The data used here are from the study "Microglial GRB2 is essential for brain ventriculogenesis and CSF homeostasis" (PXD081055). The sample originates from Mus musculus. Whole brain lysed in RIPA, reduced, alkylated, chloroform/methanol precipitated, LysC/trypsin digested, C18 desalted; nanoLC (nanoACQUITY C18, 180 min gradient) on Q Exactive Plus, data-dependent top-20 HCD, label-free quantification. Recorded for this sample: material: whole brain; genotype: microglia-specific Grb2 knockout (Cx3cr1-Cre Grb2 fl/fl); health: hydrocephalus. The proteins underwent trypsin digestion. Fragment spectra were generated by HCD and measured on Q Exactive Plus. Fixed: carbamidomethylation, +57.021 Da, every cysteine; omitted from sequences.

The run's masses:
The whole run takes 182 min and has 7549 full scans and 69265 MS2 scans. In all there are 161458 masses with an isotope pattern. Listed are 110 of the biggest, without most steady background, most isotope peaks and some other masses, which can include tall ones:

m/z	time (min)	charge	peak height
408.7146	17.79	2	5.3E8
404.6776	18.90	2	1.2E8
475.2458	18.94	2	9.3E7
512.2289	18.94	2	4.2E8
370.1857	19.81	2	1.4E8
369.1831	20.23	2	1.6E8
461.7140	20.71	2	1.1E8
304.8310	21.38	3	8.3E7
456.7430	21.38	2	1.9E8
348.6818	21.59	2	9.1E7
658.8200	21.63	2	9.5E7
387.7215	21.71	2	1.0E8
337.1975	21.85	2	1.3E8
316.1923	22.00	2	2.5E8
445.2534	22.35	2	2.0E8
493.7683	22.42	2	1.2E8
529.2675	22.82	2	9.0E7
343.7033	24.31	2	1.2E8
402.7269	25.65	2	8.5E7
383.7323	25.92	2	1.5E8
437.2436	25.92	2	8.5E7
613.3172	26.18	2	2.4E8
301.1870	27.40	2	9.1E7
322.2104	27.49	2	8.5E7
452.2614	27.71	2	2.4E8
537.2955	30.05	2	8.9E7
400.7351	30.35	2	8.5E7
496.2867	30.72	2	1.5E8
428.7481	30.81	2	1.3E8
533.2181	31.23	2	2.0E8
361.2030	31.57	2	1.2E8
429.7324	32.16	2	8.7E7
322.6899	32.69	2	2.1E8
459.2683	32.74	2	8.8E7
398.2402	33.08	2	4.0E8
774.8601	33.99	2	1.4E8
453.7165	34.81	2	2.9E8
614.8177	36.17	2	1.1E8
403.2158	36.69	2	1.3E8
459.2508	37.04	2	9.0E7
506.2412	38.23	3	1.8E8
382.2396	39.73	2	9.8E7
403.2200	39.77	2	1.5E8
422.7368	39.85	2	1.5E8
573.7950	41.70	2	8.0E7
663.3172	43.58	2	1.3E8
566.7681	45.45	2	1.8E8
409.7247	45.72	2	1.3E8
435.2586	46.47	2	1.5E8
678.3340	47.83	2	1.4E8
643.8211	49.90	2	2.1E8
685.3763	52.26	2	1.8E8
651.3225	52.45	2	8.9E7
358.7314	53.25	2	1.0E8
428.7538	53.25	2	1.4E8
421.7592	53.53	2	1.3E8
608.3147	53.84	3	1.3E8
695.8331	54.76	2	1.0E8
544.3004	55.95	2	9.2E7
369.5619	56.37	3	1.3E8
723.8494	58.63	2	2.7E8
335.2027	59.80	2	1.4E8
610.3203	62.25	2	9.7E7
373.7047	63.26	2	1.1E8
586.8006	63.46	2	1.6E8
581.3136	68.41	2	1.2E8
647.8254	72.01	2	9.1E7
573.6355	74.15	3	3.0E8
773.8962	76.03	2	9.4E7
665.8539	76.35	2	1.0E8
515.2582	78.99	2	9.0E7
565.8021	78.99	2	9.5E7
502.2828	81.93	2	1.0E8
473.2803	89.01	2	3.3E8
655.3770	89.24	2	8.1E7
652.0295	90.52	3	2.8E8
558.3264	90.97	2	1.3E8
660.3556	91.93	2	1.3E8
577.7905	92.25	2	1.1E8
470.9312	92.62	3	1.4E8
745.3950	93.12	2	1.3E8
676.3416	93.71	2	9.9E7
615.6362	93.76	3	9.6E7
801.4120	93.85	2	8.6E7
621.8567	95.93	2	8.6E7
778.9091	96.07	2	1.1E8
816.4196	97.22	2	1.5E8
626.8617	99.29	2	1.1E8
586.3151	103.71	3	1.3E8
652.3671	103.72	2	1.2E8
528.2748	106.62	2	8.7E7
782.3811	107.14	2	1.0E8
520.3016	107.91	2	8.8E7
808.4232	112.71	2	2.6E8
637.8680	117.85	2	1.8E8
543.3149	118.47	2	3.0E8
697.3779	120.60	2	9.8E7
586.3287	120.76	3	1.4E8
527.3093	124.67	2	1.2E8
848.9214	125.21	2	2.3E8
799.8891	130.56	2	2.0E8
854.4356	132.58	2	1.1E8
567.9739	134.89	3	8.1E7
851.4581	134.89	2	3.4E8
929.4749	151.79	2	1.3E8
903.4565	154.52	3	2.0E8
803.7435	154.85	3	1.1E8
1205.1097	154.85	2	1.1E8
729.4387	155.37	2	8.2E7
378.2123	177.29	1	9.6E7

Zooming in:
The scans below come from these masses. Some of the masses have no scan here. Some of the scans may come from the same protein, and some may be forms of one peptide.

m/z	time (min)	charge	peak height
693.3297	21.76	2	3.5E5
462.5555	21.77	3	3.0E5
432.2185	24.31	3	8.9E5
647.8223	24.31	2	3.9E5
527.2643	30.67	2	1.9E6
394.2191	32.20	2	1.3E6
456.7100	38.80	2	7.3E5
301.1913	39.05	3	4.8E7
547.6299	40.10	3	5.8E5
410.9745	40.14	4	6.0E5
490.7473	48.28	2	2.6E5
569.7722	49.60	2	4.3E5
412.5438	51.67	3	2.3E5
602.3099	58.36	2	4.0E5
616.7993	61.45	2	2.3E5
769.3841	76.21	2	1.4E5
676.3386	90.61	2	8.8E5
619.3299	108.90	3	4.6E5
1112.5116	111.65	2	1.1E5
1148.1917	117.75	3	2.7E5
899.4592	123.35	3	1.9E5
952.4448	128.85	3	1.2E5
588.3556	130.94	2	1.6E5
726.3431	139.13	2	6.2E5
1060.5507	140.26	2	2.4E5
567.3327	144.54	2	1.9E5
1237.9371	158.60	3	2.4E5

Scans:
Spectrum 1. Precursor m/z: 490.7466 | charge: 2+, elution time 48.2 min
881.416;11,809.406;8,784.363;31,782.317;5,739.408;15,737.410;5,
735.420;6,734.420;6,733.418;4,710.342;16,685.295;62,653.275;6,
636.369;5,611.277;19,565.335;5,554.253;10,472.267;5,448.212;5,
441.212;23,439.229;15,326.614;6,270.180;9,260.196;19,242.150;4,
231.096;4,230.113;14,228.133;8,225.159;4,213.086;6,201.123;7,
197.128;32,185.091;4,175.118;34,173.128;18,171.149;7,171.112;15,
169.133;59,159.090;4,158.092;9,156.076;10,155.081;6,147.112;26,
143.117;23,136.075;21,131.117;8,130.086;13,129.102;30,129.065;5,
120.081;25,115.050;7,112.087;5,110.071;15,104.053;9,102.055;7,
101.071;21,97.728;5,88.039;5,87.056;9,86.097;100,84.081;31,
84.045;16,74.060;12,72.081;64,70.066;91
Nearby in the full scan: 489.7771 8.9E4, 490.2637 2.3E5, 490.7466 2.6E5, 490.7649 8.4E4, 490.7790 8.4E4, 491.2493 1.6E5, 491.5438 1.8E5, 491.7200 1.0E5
Fragment assignments: 175.118 (y1), 439.229 (y3), 554.253 (y4), 685.295 (y5), 784.363 (y6), 881.416 (y7), 441.212 (y7^2), 197.128 (b2), 158.092 (y1-17), 169.133 (a2), 70.066 (imm(P)), 72.081 (imm(V)), 74.060 (imm(T)), 88.039 (imm(D)), 104.053 (imm(M)), 112.087 (imm(R-17)), 136.075 (imm(Y))
Putative IDs:
* VPVMDTYR [very high, 99%]
Source protein: Receptor-type tyrosine-protein phosphatase N2 (Ptprn2, P80560)
Likely interfering peptide: GIVVYTGDR/2 at m/z 490.26, with 171.112 (b2), 270.180 (b3), 448.212 (y4), 611.277 (y5), 710.342 (y6)

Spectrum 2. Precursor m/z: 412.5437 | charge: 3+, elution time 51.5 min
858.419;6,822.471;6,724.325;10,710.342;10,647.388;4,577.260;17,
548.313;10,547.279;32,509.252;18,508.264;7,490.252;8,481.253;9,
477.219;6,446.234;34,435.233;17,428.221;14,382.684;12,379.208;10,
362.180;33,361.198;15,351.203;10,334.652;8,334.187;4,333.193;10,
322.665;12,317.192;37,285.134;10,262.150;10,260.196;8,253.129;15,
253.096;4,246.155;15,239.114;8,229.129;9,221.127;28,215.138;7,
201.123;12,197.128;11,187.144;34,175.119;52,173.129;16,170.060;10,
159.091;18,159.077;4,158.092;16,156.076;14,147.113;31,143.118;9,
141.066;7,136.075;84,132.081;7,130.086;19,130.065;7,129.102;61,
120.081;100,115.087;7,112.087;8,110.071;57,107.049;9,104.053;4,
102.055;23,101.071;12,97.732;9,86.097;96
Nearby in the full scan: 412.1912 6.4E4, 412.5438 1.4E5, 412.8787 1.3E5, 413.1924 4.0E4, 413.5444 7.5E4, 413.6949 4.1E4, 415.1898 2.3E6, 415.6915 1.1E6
Fragment assignments: 175.119 (y1), 246.155 (y2), 317.192 (y3), 446.234 (y4), 547.279 (y5), 710.342 (y6), 379.208 (b3), 158.092 (y1-17), 229.129 (y2-17), 428.221 (y4-18), 361.198 (b3-18), 362.180 (b3-17), 508.264 (b4-18), 509.252 (b4-17), 101.071 (a1), 285.134 (internal HF), 86.097 (imm(L/I)), 102.055 (imm(E)), 110.071 (imm(H)), 112.087 (imm(R-17)), 120.081 (imm(F)), 136.075 (imm(Y))
Putative IDs:
* QLHFYTEAAR [very high, 99%]
Source protein: Coiled-coil and C2 domain-containing protein 1A (Cc2d1a, Q8K1A6)

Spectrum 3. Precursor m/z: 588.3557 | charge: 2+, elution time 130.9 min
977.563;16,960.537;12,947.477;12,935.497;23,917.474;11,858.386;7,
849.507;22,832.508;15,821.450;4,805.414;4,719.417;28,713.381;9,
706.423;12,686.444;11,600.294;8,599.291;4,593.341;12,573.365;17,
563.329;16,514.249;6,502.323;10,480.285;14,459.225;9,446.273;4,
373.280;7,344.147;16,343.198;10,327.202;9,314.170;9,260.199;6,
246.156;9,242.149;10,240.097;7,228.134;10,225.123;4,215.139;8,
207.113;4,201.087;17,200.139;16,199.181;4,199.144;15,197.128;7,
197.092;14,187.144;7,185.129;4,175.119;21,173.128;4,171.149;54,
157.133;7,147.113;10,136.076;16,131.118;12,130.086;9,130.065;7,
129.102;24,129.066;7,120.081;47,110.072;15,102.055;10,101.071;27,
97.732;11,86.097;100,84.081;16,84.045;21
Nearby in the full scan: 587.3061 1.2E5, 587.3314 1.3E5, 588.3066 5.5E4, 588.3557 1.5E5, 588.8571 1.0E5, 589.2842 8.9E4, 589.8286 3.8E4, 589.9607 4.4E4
Fragment assignments: 147.113 (y1), 260.199 (y2), 373.280 (y3), 502.323 (y4), 573.365 (y5), 686.444 (y6), 849.507 (y7), 977.563 (y8), 199.144 (b2), 327.202 (b3), 129.102 (y1-18), 130.086 (y1-17), 960.537 (y8-17), 480.285 (y8-18^2), 171.149 (a2), 314.170 (internal LAE), 84.045 (imm(E-18)), 84.081 (imm(K-17)), 86.097 (imm(L/I)), 101.071 (imm(Q)), 102.055 (imm(E)), 136.076 (imm(Y))
Putative IDs:
* VVQYLAELLK [very high, 99%]
Source protein: Guanine nucleotide exchange protein SMCR8 (Smcr8, Q3UMB5)

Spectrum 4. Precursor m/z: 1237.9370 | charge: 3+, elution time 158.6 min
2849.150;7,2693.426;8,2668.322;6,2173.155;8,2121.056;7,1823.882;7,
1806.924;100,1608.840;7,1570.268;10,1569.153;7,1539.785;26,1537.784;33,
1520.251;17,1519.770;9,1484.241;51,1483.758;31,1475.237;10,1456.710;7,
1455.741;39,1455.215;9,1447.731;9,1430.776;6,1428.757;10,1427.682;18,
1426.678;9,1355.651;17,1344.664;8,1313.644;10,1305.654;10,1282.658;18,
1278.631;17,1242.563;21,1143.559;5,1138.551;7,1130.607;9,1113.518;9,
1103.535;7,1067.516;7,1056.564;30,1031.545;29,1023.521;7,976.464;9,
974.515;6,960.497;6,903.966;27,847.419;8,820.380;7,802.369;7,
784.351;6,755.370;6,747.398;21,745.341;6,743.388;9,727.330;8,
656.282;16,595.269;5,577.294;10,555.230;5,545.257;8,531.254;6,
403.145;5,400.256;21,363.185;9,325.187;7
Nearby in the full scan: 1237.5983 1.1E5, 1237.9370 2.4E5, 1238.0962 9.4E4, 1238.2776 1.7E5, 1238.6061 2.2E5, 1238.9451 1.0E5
Fragment assignments: 363.185 (y3), 847.419 (y7), 976.464 (y8), 1113.518 (y9), 1242.563 (y10), 1355.651 (y11), 1426.678 (y12), 1539.785 (y13), 1806.924 (y16), 903.966 (y16^2), 960.497 (y17^2), 1278.631 (y23^2), 1455.741 (y27^2), 1484.241 (y28^2), 1519.770 (y29^2), 1570.268 (y30^2), 745.341 (b8), 802.369 (b9), 1305.654 (y24-17^2), 1475.237 (y28-18^2), 656.282 (b7-18), 727.330 (b8-18), 784.351 (b9-18), 1067.516 (b12-18), 1138.551 (b13-18), 403.145 (internal SDEA)
Putative IDs:
* GLSDEATAGPSVAGTEFSN(deam)IPGLLAIEHELQQDSEK [moderate, 80%]
* something else [very low, 20%]
Source protein: WD repeat-containing protein 44 (Wdr44, Q6NVE8), if the peptide is right

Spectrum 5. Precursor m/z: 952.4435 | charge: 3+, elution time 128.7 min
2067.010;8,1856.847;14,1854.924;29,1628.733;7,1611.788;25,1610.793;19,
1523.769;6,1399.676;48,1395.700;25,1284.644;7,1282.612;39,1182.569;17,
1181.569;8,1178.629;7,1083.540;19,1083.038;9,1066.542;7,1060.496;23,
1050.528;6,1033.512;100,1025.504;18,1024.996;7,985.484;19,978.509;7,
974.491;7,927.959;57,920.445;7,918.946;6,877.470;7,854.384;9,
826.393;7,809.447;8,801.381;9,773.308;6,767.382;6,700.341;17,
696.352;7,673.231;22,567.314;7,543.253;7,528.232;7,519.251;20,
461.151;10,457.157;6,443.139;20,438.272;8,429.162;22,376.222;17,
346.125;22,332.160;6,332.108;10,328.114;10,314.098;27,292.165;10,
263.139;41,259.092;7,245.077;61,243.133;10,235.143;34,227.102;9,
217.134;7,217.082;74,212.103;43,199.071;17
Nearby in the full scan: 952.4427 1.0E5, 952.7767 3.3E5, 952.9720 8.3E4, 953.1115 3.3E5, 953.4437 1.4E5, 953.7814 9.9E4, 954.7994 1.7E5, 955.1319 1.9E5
Fragment assignments: 438.272 (y3), 567.314 (y4), 696.352 (y5), 809.447 (y6), 1066.542 (y8), 1181.569 (y9), 1282.612 (y10), 1395.700 (y11), 1523.769 (y12), 1610.793 (y13), 1854.924 (y15), 927.959 (y15^2), 1033.512 (y17^2), 1083.038 (y18^2), 245.077 (b2), 332.108 (b3), 461.151 (b4), 918.946 (y15-18^2), 1024.996 (y17-17^2), 314.098 (b3-18), 443.139 (b4-18), 673.231 (b6-18), 217.082 (a2), 212.103 (internal PN), 243.133 (internal EL), 259.092 (internal EE), 292.165 (internal YK), 328.114 (internal ESE-18), 332.160 (internal PFS), 346.125 (internal ESE), 543.253 (internal PNPFS), 1083.540 (y18^2+i), 1611.788 (y13+i)
Putative IDs:
* DESEETVPNPFSQLTDQELEEYKK [very high, 99%]
Source protein: Beta-adducin (Add2, Q9QYB8)

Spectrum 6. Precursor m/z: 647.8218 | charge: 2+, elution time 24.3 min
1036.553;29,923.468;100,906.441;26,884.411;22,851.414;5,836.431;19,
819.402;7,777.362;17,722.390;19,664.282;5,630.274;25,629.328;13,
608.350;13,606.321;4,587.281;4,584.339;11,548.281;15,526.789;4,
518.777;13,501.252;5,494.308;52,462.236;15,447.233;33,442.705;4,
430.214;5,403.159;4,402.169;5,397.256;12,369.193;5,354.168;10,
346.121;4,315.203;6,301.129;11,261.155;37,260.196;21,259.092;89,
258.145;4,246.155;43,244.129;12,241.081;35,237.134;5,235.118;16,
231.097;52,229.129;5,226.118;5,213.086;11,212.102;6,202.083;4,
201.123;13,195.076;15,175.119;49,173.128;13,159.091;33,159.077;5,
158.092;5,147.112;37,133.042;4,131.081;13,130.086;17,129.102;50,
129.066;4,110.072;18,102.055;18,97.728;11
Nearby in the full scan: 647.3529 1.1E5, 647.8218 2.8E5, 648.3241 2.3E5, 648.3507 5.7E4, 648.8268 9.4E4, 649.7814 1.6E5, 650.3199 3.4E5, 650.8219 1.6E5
Fragment assignments: 147.112 (y1), 260.196 (y2), 397.256 (y3), 494.308 (y4), 608.350 (y5), 722.390 (y6), 836.431 (y7), 923.468 (y8), 462.236 (y8^2), 1036.553 (y9), 518.777 (y9^2), 259.092 (b2), 129.102 (y1-18), 130.086 (y1-17), 819.402 (y7-17), 906.441 (y8-17), 241.081 (b2-18), 354.168 (b3-18), 102.055 (a1), 231.097 (a2), 173.128 (internal IS-28), 201.123 (internal IS), 202.083 (internal SN), 212.102 (internal NP), 235.118 (internal PH), 110.072 (imm(H))
Putative IDs:
* EEISNNNPHLK [very high, 99%]
Source protein: GrpE protein homolog 1, mitochondrial (Grpel1, Q99LP6)

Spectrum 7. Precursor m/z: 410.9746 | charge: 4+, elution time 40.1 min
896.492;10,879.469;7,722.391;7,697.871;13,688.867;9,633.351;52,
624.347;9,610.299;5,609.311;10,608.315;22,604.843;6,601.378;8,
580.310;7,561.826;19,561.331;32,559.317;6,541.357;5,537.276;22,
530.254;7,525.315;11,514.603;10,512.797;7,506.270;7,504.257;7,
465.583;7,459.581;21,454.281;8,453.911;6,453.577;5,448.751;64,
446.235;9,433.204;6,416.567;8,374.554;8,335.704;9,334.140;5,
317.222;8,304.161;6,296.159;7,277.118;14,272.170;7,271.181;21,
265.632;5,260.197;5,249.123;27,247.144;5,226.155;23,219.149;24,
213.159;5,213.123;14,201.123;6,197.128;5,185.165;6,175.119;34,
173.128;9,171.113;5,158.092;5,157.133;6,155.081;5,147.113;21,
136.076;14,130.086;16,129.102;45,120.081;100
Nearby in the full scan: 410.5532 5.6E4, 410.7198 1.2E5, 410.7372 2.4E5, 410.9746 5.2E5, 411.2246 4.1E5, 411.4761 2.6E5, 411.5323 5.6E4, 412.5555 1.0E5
Fragment assignments: 175.119 (y1), 541.357 (y4), 271.181 (y4^2), 335.704 (y5^2), 896.492 (y7), 448.751 (y7^2), 512.797 (y8^2), 561.331 (y9^2), 374.554 (y9^3), 604.843 (y10^2), 633.351 (y11^2), 697.871 (y12^2), 465.583 (y12^3), 514.603 (y13^3), 247.144 (b2), 433.204 (b4), 158.092 (y1-17), 879.469 (y7-17), 624.347 (y11-18^2), 688.867 (y12-18^2), 219.149 (a2), 226.155 (internal PK), 249.123 (internal FE-28), 277.118 (internal FE), 334.140 (internal FEG), 120.081 (imm(F))
Putative IDs:
* VFEGSPKPEEPLRR [very high, 99%]
Source protein: Neutral cholesterol ester hydrolase 1 (Nceh1, Q8BLF1)

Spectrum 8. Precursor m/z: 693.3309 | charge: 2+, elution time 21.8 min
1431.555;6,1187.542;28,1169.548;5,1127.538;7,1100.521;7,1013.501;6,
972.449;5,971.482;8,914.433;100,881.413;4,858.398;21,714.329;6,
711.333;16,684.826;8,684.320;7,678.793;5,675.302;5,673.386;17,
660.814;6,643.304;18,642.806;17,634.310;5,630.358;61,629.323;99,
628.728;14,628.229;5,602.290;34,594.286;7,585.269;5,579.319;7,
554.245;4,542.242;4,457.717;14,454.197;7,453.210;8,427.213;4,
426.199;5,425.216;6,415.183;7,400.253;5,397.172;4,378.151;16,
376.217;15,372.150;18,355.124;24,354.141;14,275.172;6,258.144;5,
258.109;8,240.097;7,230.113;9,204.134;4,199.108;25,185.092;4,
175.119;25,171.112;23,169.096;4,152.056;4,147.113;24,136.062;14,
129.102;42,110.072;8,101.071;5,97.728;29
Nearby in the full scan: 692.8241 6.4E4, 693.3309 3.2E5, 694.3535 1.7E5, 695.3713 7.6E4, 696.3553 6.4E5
Fragment assignments: 175.119 (y1), 602.290 (y5), 914.433 (y8), 457.717 (y8^2), 1013.501 (y9), 1127.538 (y10), 258.109 (b2), 372.150 (b3), 585.269 (y5-17), 240.097 (b2-18), 354.141 (b3-18), 355.124 (b3-17), 453.210 (b4-18), 454.197 (b4-17), 101.071 (a1), 230.113 (a2), 684.320 (parent-17^2), 684.826 (parent-17^2+i)
Putative IDs:
* QENVPSQPSQDR with an M+1 precursor [high, 85%]
* something else [very low, 15%]
Source protein: Guanine nucleotide exchange protein SMCR8 (Smcr8, Q3UMB5)

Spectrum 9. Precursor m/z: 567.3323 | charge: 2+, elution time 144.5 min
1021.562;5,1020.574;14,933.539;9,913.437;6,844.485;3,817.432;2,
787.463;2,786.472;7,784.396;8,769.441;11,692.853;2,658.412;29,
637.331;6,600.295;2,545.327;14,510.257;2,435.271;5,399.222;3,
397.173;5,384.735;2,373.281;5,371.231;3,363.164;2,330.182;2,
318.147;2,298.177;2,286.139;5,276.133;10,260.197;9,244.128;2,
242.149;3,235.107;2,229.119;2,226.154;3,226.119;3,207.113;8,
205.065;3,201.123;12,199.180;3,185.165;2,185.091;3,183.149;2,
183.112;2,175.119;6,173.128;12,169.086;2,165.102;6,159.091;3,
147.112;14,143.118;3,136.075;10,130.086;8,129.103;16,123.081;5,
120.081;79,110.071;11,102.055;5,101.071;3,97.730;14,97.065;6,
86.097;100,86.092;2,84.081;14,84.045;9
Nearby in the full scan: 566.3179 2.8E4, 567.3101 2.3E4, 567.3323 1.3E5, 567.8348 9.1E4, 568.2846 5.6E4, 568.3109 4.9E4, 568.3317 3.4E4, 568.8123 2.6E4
Fragment assignments: 147.112 (y1), 260.197 (y2), 373.281 (y3), 545.327 (y5), 658.412 (y6), 786.472 (y7), 933.539 (y8), 1020.574 (y9), 201.123 (b2), 129.103 (y1-18), 130.086 (y1-17), 769.441 (y7-17), 384.735 (y7-18^2), 183.112 (b2-18), 330.182 (b3-18), 173.128 (a2), 207.113 (internal SF-28), 229.119 (internal DL), 235.107 (internal SF), 242.149 (internal QL), 276.133 (internal FQ), 286.139 (internal LGD), 363.164 (internal SFQ), 399.222 (internal LGDL), 84.045 (imm(Q-17)), 84.081 (imm(K-17)), 86.097 (imm(L/I)), 101.071 (imm(Q)), 120.081 (imm(F))
Putative IDs:
* LSFQLGDLLK [very high, 99%]
Source protein: Receptor-type tyrosine-protein phosphatase N2 (Ptprn2, P80560)
Likely interfering peptide: M(ox)GIGGLDKEFSDIFR/3 at m/z 567.62, with 175.119 (y1), 205.065 (b2), 318.147 (b3), 435.271 (y3), 637.331 (y5), 784.396 (y6), 913.437 (y7)

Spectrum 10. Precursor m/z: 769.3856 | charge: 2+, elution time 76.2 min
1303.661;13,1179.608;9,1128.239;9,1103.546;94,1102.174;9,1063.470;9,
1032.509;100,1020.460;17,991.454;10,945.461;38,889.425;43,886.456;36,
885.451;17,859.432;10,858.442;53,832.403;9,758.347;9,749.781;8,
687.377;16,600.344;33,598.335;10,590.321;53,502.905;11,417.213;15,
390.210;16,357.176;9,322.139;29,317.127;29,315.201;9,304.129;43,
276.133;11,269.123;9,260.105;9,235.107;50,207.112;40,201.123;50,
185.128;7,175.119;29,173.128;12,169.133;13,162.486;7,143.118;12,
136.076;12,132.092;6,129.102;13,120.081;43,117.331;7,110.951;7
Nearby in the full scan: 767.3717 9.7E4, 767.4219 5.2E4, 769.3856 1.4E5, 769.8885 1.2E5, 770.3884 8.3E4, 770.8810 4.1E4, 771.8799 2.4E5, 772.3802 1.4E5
Fragment assignments: 175.119 (y1), 390.210 (y3), 600.344 (y5), 687.377 (y6), 858.442 (y8), 1032.509 (y10), 1103.546 (y11), 1303.661 (y13), 235.107 (b2), 322.139 (b3), 304.129 (b3-18), 417.213 (b4-18), 207.112 (a2), 173.128 (internal SL-28), 185.128 (internal LA), 201.123 (internal SL), 120.081 (imm(F))
Putative IDs:
* SFSLASSGNSPISQR [very high, 99%]
Source protein: Oxysterol-binding protein-related protein 11 (Osbpl11, Q8CI95)

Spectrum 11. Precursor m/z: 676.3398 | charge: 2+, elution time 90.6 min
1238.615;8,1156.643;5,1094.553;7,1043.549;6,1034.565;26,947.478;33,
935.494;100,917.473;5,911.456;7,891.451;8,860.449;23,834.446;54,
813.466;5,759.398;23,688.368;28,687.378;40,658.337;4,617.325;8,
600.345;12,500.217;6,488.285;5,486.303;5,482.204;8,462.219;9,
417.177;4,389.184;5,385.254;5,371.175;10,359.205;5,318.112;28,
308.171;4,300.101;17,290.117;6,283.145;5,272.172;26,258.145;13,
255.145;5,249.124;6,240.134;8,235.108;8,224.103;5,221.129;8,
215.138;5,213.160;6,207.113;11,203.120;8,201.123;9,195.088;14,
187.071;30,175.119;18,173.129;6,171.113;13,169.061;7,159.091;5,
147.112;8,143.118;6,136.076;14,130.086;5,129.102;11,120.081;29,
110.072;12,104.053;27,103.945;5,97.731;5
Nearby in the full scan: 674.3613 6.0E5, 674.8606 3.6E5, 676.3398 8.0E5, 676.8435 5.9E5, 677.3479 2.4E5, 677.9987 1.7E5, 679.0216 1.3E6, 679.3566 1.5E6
Fragment assignments: 175.119 (y1), 272.172 (y2), 385.254 (y3), 486.303 (y4), 600.345 (y5), 687.378 (y6), 834.446 (y7), 935.494 (y8), 1034.565 (y9), 187.071 (b2), 318.112 (b3), 417.177 (b4), 255.145 (y2-17), 169.061 (b2-18), 300.101 (b3-18), 500.217 (b5-18), 290.117 (a3), 389.184 (a4), 173.129 (internal VT-28), 201.123 (internal VT), 207.113 (internal FS-28), 215.138 (internal TL), 221.129 (internal TF-28), 235.108 (internal FS), 249.124 (internal TF), 104.053 (imm(M)), 120.081 (imm(F))
Putative IDs:
* EGMVTFSNTLPR [very high, 99%]
Source protein: Phospholipid phosphatase-related protein type 3 (Plppr3, Q7TPB0)

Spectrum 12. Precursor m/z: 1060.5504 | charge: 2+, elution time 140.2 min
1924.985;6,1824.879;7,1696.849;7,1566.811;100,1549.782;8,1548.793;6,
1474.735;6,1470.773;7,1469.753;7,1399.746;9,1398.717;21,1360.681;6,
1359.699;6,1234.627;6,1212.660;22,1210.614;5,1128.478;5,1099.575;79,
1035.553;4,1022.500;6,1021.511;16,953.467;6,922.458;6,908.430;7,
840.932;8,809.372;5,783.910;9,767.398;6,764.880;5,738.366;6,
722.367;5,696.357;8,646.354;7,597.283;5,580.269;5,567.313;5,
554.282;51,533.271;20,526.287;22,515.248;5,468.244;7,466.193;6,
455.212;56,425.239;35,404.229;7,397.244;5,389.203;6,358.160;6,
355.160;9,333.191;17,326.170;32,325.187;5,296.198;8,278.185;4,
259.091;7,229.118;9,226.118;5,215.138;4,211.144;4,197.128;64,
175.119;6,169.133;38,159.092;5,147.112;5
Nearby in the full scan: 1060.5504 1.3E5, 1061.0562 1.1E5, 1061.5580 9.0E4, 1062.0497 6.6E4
Fragment assignments: 147.112 (y1), 333.191 (y2), 404.229 (y3), 533.271 (y4), 646.354 (y5), 1099.575 (y9), 1212.660 (y10), 1398.717 (y12), 1469.753 (y13), 1566.811 (y14), 783.910 (y14^2), 1824.879 (y16), 197.128 (b2), 296.198 (b3), 425.239 (b4), 554.282 (b5), 722.367 (b7), 908.430 (b9), 1021.511 (b10), 1474.735 (b14), 1548.793 (y14-18), 1549.782 (y14-17), 278.185 (b3-18), 169.133 (a2), 397.244 (a4), 526.287 (a5), 211.144 (internal LP), 226.118 (internal PAG), 229.118 (internal VE), 259.091 (internal EE), 325.187 (internal PLN), 326.170 (internal PVE), 355.160 (internal EPAG), 358.160 (internal VEE), 455.212 (internal PVEE), 468.244 (internal PAGEL), 567.313 (internal PLNEI), 696.357 (internal PLNEIE), 159.092 (imm(W))
Putative IDs:
* VPVEEPAGELPLNEIEAWK [very high, 99%]
Source protein: 5'-3' exonuclease PLD3 (Pld3, O35405)

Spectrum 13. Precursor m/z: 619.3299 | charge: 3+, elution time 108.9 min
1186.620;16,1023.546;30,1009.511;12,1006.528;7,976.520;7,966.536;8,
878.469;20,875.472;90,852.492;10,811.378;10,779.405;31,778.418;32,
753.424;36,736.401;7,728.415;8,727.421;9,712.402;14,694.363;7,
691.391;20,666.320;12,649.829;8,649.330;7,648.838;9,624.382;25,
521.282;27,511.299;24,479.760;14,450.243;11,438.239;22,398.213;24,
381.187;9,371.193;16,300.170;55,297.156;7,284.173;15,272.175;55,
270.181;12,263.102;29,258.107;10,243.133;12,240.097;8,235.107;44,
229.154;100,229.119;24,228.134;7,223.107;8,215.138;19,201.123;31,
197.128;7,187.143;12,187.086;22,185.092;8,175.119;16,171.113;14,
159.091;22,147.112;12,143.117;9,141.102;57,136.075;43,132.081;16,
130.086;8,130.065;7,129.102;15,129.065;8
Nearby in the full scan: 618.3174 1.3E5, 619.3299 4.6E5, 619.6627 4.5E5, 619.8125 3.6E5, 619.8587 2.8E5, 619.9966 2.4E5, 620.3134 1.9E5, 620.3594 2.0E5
Fragment assignments: 147.112 (y1), 284.173 (y2), 398.213 (y3), 511.299 (y4), 624.382 (y5), 753.424 (y6), 852.492 (y7), 966.536 (y8), 1023.546 (y9), 1186.620 (y10), 300.170 (b2), 129.102 (y1-18), 130.086 (y1-17), 381.187 (y3-17), 736.401 (y6-17), 1006.528 (y9-17), 648.838 (y11-18^2), 649.330 (y11-17^2), 272.175 (a2), 371.193 (internal IEQ), 136.075 (imm(Y)), 159.091 (imm(W)), 649.829 (y11-17^2+i)
Putative IDs:
* LWIEQYGNVEIINHK [very high, 99%]
Source protein: Oxysterol-binding protein-related protein 1 (Osbpl1a, Q91XL9)
Likely interfering peptide: DFTPSGIAGAFR/2 at m/z 619.81, with 175.119 (y1), 263.102 (b2), 450.243 (y4), 521.282 (y5), 691.391 (y7), 778.418 (y8), 875.472 (y9), 976.520 (y10)

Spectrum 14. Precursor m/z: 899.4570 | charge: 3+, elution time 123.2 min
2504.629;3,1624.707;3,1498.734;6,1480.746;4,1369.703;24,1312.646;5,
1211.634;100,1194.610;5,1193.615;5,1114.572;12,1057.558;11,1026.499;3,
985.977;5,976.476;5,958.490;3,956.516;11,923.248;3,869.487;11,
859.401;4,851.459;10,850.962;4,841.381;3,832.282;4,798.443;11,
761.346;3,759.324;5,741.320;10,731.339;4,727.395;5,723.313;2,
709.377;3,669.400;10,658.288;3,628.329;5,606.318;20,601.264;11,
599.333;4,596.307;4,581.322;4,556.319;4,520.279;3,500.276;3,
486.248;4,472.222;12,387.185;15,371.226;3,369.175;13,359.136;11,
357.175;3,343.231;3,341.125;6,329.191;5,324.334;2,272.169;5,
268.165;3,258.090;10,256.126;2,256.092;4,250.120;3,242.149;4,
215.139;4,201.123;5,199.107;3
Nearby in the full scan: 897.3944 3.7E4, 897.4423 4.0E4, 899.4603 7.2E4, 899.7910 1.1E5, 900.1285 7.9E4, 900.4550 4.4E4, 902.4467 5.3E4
Fragment assignments: 272.169 (y2), 329.191 (y3), 556.319 (y5), 669.400 (y6), 798.443 (y7), 869.487 (y8), 956.516 (y9), 1057.558 (y10), 1114.572 (y11), 1211.634 (y12), 606.318 (y12^2), 1369.703 (y14), 1498.734 (y15), 242.149 (b2), 357.175 (b3), 628.329 (b6), 727.395 (b7), 520.279 (y10-18^2), 1193.615 (y12-18), 1194.610 (y12-17), 1480.746 (y15-18), 976.476 (y19-18^2), 1026.499 (y20-17^2), 199.107 (internal TP), 201.123 (internal SL), 215.139 (internal TL), 256.126 (internal GTP), 258.090 (internal PC), 268.165 (internal LGP), 341.125 (internal PCT-18), 359.136 (internal PCT), 371.226 (internal ASLV), 387.185 (internal DASL), 472.222 (internal PCTL), 601.264 (internal PCTLE), 658.288 (internal PCTLEG)
Putative IDs:
* LQDASLVPCTLEGTPGTSAELNLGPR [very high, 99%]
Source protein: RELT-like protein 2 (Rell2, Q8BRJ3)

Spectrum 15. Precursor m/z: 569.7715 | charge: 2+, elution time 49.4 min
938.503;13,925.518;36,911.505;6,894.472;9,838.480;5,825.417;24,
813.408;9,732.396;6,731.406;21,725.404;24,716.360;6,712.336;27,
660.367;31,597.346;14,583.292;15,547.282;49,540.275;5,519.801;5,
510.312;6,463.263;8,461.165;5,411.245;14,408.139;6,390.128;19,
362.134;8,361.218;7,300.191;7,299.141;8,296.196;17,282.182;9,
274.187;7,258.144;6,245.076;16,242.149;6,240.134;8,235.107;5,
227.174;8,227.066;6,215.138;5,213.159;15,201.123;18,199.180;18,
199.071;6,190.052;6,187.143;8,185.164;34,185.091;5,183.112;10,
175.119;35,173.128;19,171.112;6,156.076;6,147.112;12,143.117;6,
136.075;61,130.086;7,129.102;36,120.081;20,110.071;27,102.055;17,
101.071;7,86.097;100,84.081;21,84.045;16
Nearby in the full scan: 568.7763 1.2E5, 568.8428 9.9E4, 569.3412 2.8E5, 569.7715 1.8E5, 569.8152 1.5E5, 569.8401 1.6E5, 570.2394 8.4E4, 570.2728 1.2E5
Fragment assignments: 175.119 (y1), 274.187 (y2), 361.218 (y3), 547.282 (y5), 660.367 (y6), 731.406 (y7), 894.472 (y8), 245.076 (b2), 408.139 (b3), 227.066 (b2-18), 390.128 (b3-18), 461.165 (b4-18), 102.055 (a1), 242.149 (internal ALG), 84.045 (imm(E-18)), 86.097 (imm(L/I)), 136.075 (imm(Y))
Putative IDs:
* EDYALGESVR [very high, 99%]
Source protein: E3 ubiquitin-protein ligase RNF126 (Rnf126, Q91YL2)
Likely interfering peptide: VLSIQSHVVR/2 at m/z 569.34, with 213.159 (b2), 300.191 (b3), 510.312 (y4), 597.346 (y5), 725.404 (y6), 925.518 (y8)

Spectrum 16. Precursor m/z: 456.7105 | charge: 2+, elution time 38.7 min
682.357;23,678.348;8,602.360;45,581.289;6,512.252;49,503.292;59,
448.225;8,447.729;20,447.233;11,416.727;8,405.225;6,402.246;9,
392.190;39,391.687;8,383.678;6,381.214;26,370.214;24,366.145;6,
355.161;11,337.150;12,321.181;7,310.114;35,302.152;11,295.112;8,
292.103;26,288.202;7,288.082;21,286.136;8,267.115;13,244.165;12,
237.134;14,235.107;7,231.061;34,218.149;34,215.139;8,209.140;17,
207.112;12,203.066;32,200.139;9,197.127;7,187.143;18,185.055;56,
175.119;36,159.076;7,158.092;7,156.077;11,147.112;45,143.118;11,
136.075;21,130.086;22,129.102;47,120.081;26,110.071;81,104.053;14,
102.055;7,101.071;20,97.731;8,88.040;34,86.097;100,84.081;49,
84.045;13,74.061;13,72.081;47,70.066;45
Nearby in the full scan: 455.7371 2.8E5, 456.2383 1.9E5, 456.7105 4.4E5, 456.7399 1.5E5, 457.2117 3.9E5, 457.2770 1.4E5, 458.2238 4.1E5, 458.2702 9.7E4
Fragment assignments: 147.112 (y1), 218.149 (y2), 381.214 (y3), 512.252 (y4), 682.357 (y6), 231.061 (b2), 288.082 (b3), 129.102 (y1-18), 130.086 (y1-17), 200.139 (y2-18), 88.040 (a1), 203.066 (a2), 302.152 (internal GIM), 366.145 (internal MYA), 84.081 (imm(K-17)), 86.097 (imm(L/I)), 104.053 (imm(M)), 136.075 (imm(Y))
Putative IDs:
* DDGIMYAK [very high, 99%]
Source protein: Neutral cholesterol ester hydrolase 1 (Nceh1, Q8BLF1)

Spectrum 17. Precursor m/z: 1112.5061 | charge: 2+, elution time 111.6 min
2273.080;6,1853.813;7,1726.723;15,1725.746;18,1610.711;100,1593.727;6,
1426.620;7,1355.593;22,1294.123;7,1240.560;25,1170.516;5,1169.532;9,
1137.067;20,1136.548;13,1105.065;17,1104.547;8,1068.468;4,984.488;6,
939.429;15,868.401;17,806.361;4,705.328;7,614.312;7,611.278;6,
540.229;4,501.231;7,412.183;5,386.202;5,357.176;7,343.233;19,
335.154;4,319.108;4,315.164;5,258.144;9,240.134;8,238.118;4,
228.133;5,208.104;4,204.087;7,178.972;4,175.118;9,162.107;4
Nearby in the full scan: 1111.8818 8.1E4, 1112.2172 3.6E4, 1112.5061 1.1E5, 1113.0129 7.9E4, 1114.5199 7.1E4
Fragment assignments: 175.118 (y1), 335.154 (y2), 705.328 (y5), 868.401 (y6), 939.429 (y7), 1068.468 (y8), 1169.532 (y9), 1240.560 (y10), 1355.593 (y11), 1426.620 (y12), 1610.711 (y14), 1725.746 (y15), 1853.813 (y17), 258.144 (b3), 614.312 (b7), 240.134 (b3-18), 228.133 (internal GLG), 315.164 (internal SGLG), 357.176 (internal LGAD)
Putative IDs:
* LSGLGADPSADATEAYQELCR [high, 90%]
Source protein: Receptor-type tyrosine-protein phosphatase N2 (Ptprn2, P80560)

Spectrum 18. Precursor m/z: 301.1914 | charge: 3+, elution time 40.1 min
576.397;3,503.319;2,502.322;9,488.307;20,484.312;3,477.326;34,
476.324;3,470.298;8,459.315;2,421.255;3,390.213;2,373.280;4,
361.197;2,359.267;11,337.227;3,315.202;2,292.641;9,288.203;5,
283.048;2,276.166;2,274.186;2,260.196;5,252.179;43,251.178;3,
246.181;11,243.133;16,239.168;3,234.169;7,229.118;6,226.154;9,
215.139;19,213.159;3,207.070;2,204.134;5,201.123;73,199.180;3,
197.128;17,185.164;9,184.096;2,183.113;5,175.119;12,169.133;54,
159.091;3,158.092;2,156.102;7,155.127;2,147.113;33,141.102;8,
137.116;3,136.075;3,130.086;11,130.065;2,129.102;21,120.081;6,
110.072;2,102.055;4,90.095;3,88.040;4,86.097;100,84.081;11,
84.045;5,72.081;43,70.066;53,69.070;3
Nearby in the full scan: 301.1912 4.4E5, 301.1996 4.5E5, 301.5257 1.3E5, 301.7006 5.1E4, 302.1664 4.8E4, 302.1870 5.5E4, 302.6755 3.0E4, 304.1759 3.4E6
Fragment assignments: none
Putative IDs: no confident match

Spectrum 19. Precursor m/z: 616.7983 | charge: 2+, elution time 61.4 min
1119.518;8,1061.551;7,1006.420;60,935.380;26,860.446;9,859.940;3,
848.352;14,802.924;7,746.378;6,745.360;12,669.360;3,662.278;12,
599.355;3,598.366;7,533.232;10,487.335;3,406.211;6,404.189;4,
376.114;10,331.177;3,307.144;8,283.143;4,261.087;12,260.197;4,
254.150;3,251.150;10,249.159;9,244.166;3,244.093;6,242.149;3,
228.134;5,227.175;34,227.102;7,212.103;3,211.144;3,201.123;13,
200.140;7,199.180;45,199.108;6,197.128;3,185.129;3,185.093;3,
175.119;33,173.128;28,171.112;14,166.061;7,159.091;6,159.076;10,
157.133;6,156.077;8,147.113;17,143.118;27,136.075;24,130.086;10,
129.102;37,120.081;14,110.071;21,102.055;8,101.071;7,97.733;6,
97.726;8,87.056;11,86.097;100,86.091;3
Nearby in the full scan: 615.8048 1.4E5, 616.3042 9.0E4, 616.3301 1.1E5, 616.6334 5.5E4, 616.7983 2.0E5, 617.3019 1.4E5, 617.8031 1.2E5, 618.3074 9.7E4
Fragment assignments: 175.119 (y1), 404.189 (y3), 533.232 (y4), 662.278 (y5), 848.352 (y6), 935.380 (y7), 1006.420 (y8), 227.175 (b2), 199.180 (a2), 157.133 (internal LA-28), 159.076 (internal AS), 185.129 (internal LA), 244.093 (internal EN), 86.097 (imm(L/I)), 87.056 (imm(N)), 102.055 (imm(E)), 159.091 (imm(W))
Putative IDs:
* ILASWEENDR [very high, 99%]
Source protein: Serine/threonine-protein phosphatase 6 regulatory subunit 1 (Ppp6r1, Q7TSI3)

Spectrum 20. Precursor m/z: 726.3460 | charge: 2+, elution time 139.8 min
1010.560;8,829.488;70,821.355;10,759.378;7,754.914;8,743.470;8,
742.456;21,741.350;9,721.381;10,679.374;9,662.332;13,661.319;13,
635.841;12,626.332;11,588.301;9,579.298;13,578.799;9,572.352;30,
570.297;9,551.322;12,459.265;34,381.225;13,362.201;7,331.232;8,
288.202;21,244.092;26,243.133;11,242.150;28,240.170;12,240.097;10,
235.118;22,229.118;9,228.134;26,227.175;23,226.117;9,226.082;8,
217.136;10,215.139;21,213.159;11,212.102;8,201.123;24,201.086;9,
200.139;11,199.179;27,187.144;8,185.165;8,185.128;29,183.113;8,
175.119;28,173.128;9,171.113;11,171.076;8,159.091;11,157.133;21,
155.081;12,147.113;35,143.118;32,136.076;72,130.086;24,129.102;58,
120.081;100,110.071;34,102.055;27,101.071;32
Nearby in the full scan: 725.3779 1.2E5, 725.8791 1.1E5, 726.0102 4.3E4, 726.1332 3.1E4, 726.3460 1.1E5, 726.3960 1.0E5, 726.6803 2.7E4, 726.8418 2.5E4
Fragment assignments: none
Putative IDs: no peptide assigned

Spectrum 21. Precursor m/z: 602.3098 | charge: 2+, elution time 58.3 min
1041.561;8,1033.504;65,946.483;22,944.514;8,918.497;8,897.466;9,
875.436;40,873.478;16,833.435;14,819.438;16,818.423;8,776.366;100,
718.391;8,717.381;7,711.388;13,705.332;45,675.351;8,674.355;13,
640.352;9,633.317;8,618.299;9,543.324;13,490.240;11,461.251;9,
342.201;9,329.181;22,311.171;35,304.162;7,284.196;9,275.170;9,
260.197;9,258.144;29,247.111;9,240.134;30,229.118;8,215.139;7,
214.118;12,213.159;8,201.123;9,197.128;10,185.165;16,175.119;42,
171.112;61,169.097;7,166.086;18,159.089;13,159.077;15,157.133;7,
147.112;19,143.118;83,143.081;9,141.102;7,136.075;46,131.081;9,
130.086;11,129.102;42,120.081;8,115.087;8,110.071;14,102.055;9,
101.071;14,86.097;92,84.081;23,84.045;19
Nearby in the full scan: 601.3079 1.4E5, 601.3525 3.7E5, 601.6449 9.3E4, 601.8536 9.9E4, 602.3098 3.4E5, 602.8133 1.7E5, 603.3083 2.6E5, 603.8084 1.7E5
Fragment assignments: 175.119 (y1), 304.162 (y2), 490.240 (y3), 618.299 (y4), 705.332 (y5), 776.366 (y6), 875.436 (y7), 1033.504 (y9), 171.112 (b2), 258.144 (b3), 329.181 (b4), 240.134 (b3-18), 311.171 (b4-18), 143.118 (a2), 131.081 (internal SA-28), 159.077 (internal SA), 84.045 (imm(E-18)), 101.071 (imm(Q)), 102.055 (imm(E)), 159.089 (imm(W))
Putative IDs:
* AVSAVASQWER [very high, 99%]
Source protein: Oxysterol-binding protein-related protein 1 (Osbpl1a, Q91XL9) (or a close relative)

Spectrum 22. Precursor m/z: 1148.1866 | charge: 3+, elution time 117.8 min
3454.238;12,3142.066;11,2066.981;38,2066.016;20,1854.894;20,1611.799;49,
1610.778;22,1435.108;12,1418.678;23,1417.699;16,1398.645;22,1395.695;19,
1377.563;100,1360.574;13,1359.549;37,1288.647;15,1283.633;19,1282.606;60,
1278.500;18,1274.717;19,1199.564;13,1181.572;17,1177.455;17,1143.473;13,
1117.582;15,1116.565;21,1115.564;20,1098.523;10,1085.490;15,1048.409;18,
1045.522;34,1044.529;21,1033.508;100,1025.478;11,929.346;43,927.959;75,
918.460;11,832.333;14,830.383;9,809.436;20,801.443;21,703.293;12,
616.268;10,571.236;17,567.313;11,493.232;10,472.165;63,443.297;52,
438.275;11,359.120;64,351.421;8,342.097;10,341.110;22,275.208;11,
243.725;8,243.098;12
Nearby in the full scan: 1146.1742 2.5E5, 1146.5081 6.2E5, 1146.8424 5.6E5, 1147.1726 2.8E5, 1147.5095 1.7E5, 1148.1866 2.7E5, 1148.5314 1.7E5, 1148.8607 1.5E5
Against scan 5, the neutral mass is about 587.23 Da heavier. Recurring here: scan 5's y6, y9, y10, y11, y13, y15, y15^2 and y17^2.
Fragment assignments: 275.208 (y2), 438.275 (y3), 567.313 (y4), 809.436 (y6), 1181.572 (y9), 1282.606 (y10), 1395.695 (y11), 1610.778 (y13), 1854.894 (y15), 927.959 (y15^2), 2066.016 (y17), 1033.508 (y17^2), 359.120 (b4), 703.293 (b7), 832.333 (b8), 1048.409 (b10), 1177.455 (b11), 1278.500 (b12), 1377.563 (b13), 341.110 (b4-18), 571.236 (b6-17), 1359.549 (b13-18)
Putative IDs:
* GDADTKDESEETVPNPFSQLTDQELEEYKK [high, 90%]
Source protein: Beta-adducin (Add2, Q9QYB8)

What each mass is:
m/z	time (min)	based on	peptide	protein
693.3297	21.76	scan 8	QENVPSQPSQDR with an M+1 precursor	Smcr8
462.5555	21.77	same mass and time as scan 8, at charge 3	QENVPSQPSQDR with an M+1 precursor	Smcr8
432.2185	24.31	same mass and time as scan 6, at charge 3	EEISNNNPHLK	Grpel1
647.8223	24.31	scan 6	EEISNNNPHLK	Grpel1
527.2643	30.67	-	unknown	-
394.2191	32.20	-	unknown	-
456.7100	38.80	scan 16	DDGIMYAK	Nceh1
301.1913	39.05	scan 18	unknown	-
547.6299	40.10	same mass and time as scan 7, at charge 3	VFEGSPKPEEPLRR	Nceh1
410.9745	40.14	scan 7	VFEGSPKPEEPLRR	Nceh1
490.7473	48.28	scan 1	VPVMDTYR	Ptprn2
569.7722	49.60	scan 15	EDYALGESVR	Rnf126
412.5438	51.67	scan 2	QLHFYTEAAR	Cc2d1a
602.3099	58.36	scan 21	AVSAVASQWER	Osbpl1a (or a close relative)
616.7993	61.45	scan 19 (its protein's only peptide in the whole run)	ILASWEENDR	Ppp6r1 (rests on one peptide)
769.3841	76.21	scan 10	SFSLASSGNSPISQR	Osbpl11
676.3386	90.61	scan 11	EGMVTFSNTLPR	Plppr3
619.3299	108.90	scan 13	LWIEQYGNVEIINHK	Osbpl1a
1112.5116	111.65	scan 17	LSGLGADPSADATEAYQELCR	Ptprn2
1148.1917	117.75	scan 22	GDADTKDESEETVPNPFSQLTDQELEEYKK	Add2
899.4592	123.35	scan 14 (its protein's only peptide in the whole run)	LQDASLVPCTLEGTPGTSAELNLGPR	Rell2 (rests on one peptide)
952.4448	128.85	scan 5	DESEETVPNPFSQLTDQELEEYKK	Add2
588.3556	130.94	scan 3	VVQYLAELLK	Smcr8
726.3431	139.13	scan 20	unknown	-
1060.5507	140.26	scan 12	VPVEEPAGELPLNEIEAWK	Pld3
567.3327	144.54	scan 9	LSFQLGDLLK	Ptprn2
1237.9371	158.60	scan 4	GLSDEATAGPSVAGTEFSN(deam)IPGLLAIEHELQQDSEK (uncertain)	Wdr44, if the peptide is right

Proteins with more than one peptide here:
- Scans 1, 9 and 17: 3 peptides of Receptor-type tyrosine-protein phosphatase N2 (Ptprn2, P80560). These scans cover residues 63-70, 381-390 and 637-657 of its 1001 residues.
- Scans 3 and 8: 2 peptides of Guanine nucleotide exchange protein SMCR8 (Smcr8, Q3UMB5). These scans cover residues 385-396 and 899-908 of its 935 residues.
- Scans 5 and 22: 2 peptides of Beta-adducin (Add2, Q9QYB8). These scans cover residues 541-570 of its 725 residues.
- Scans 7 and 16: 2 peptides of Neutral cholesterol ester hydrolase 1 (Nceh1, Q8BLF1). These scans cover residues 94-107 and 352-359 of its 408 residues.
- Scans 13 and 21: 2 peptides of Oxysterol-binding protein-related protein 1 (Osbpl1a, Q91XL9). These scans cover residues 610-620 and 720-734 of its 950 residues. 1 of the peptides could also come from a close relative.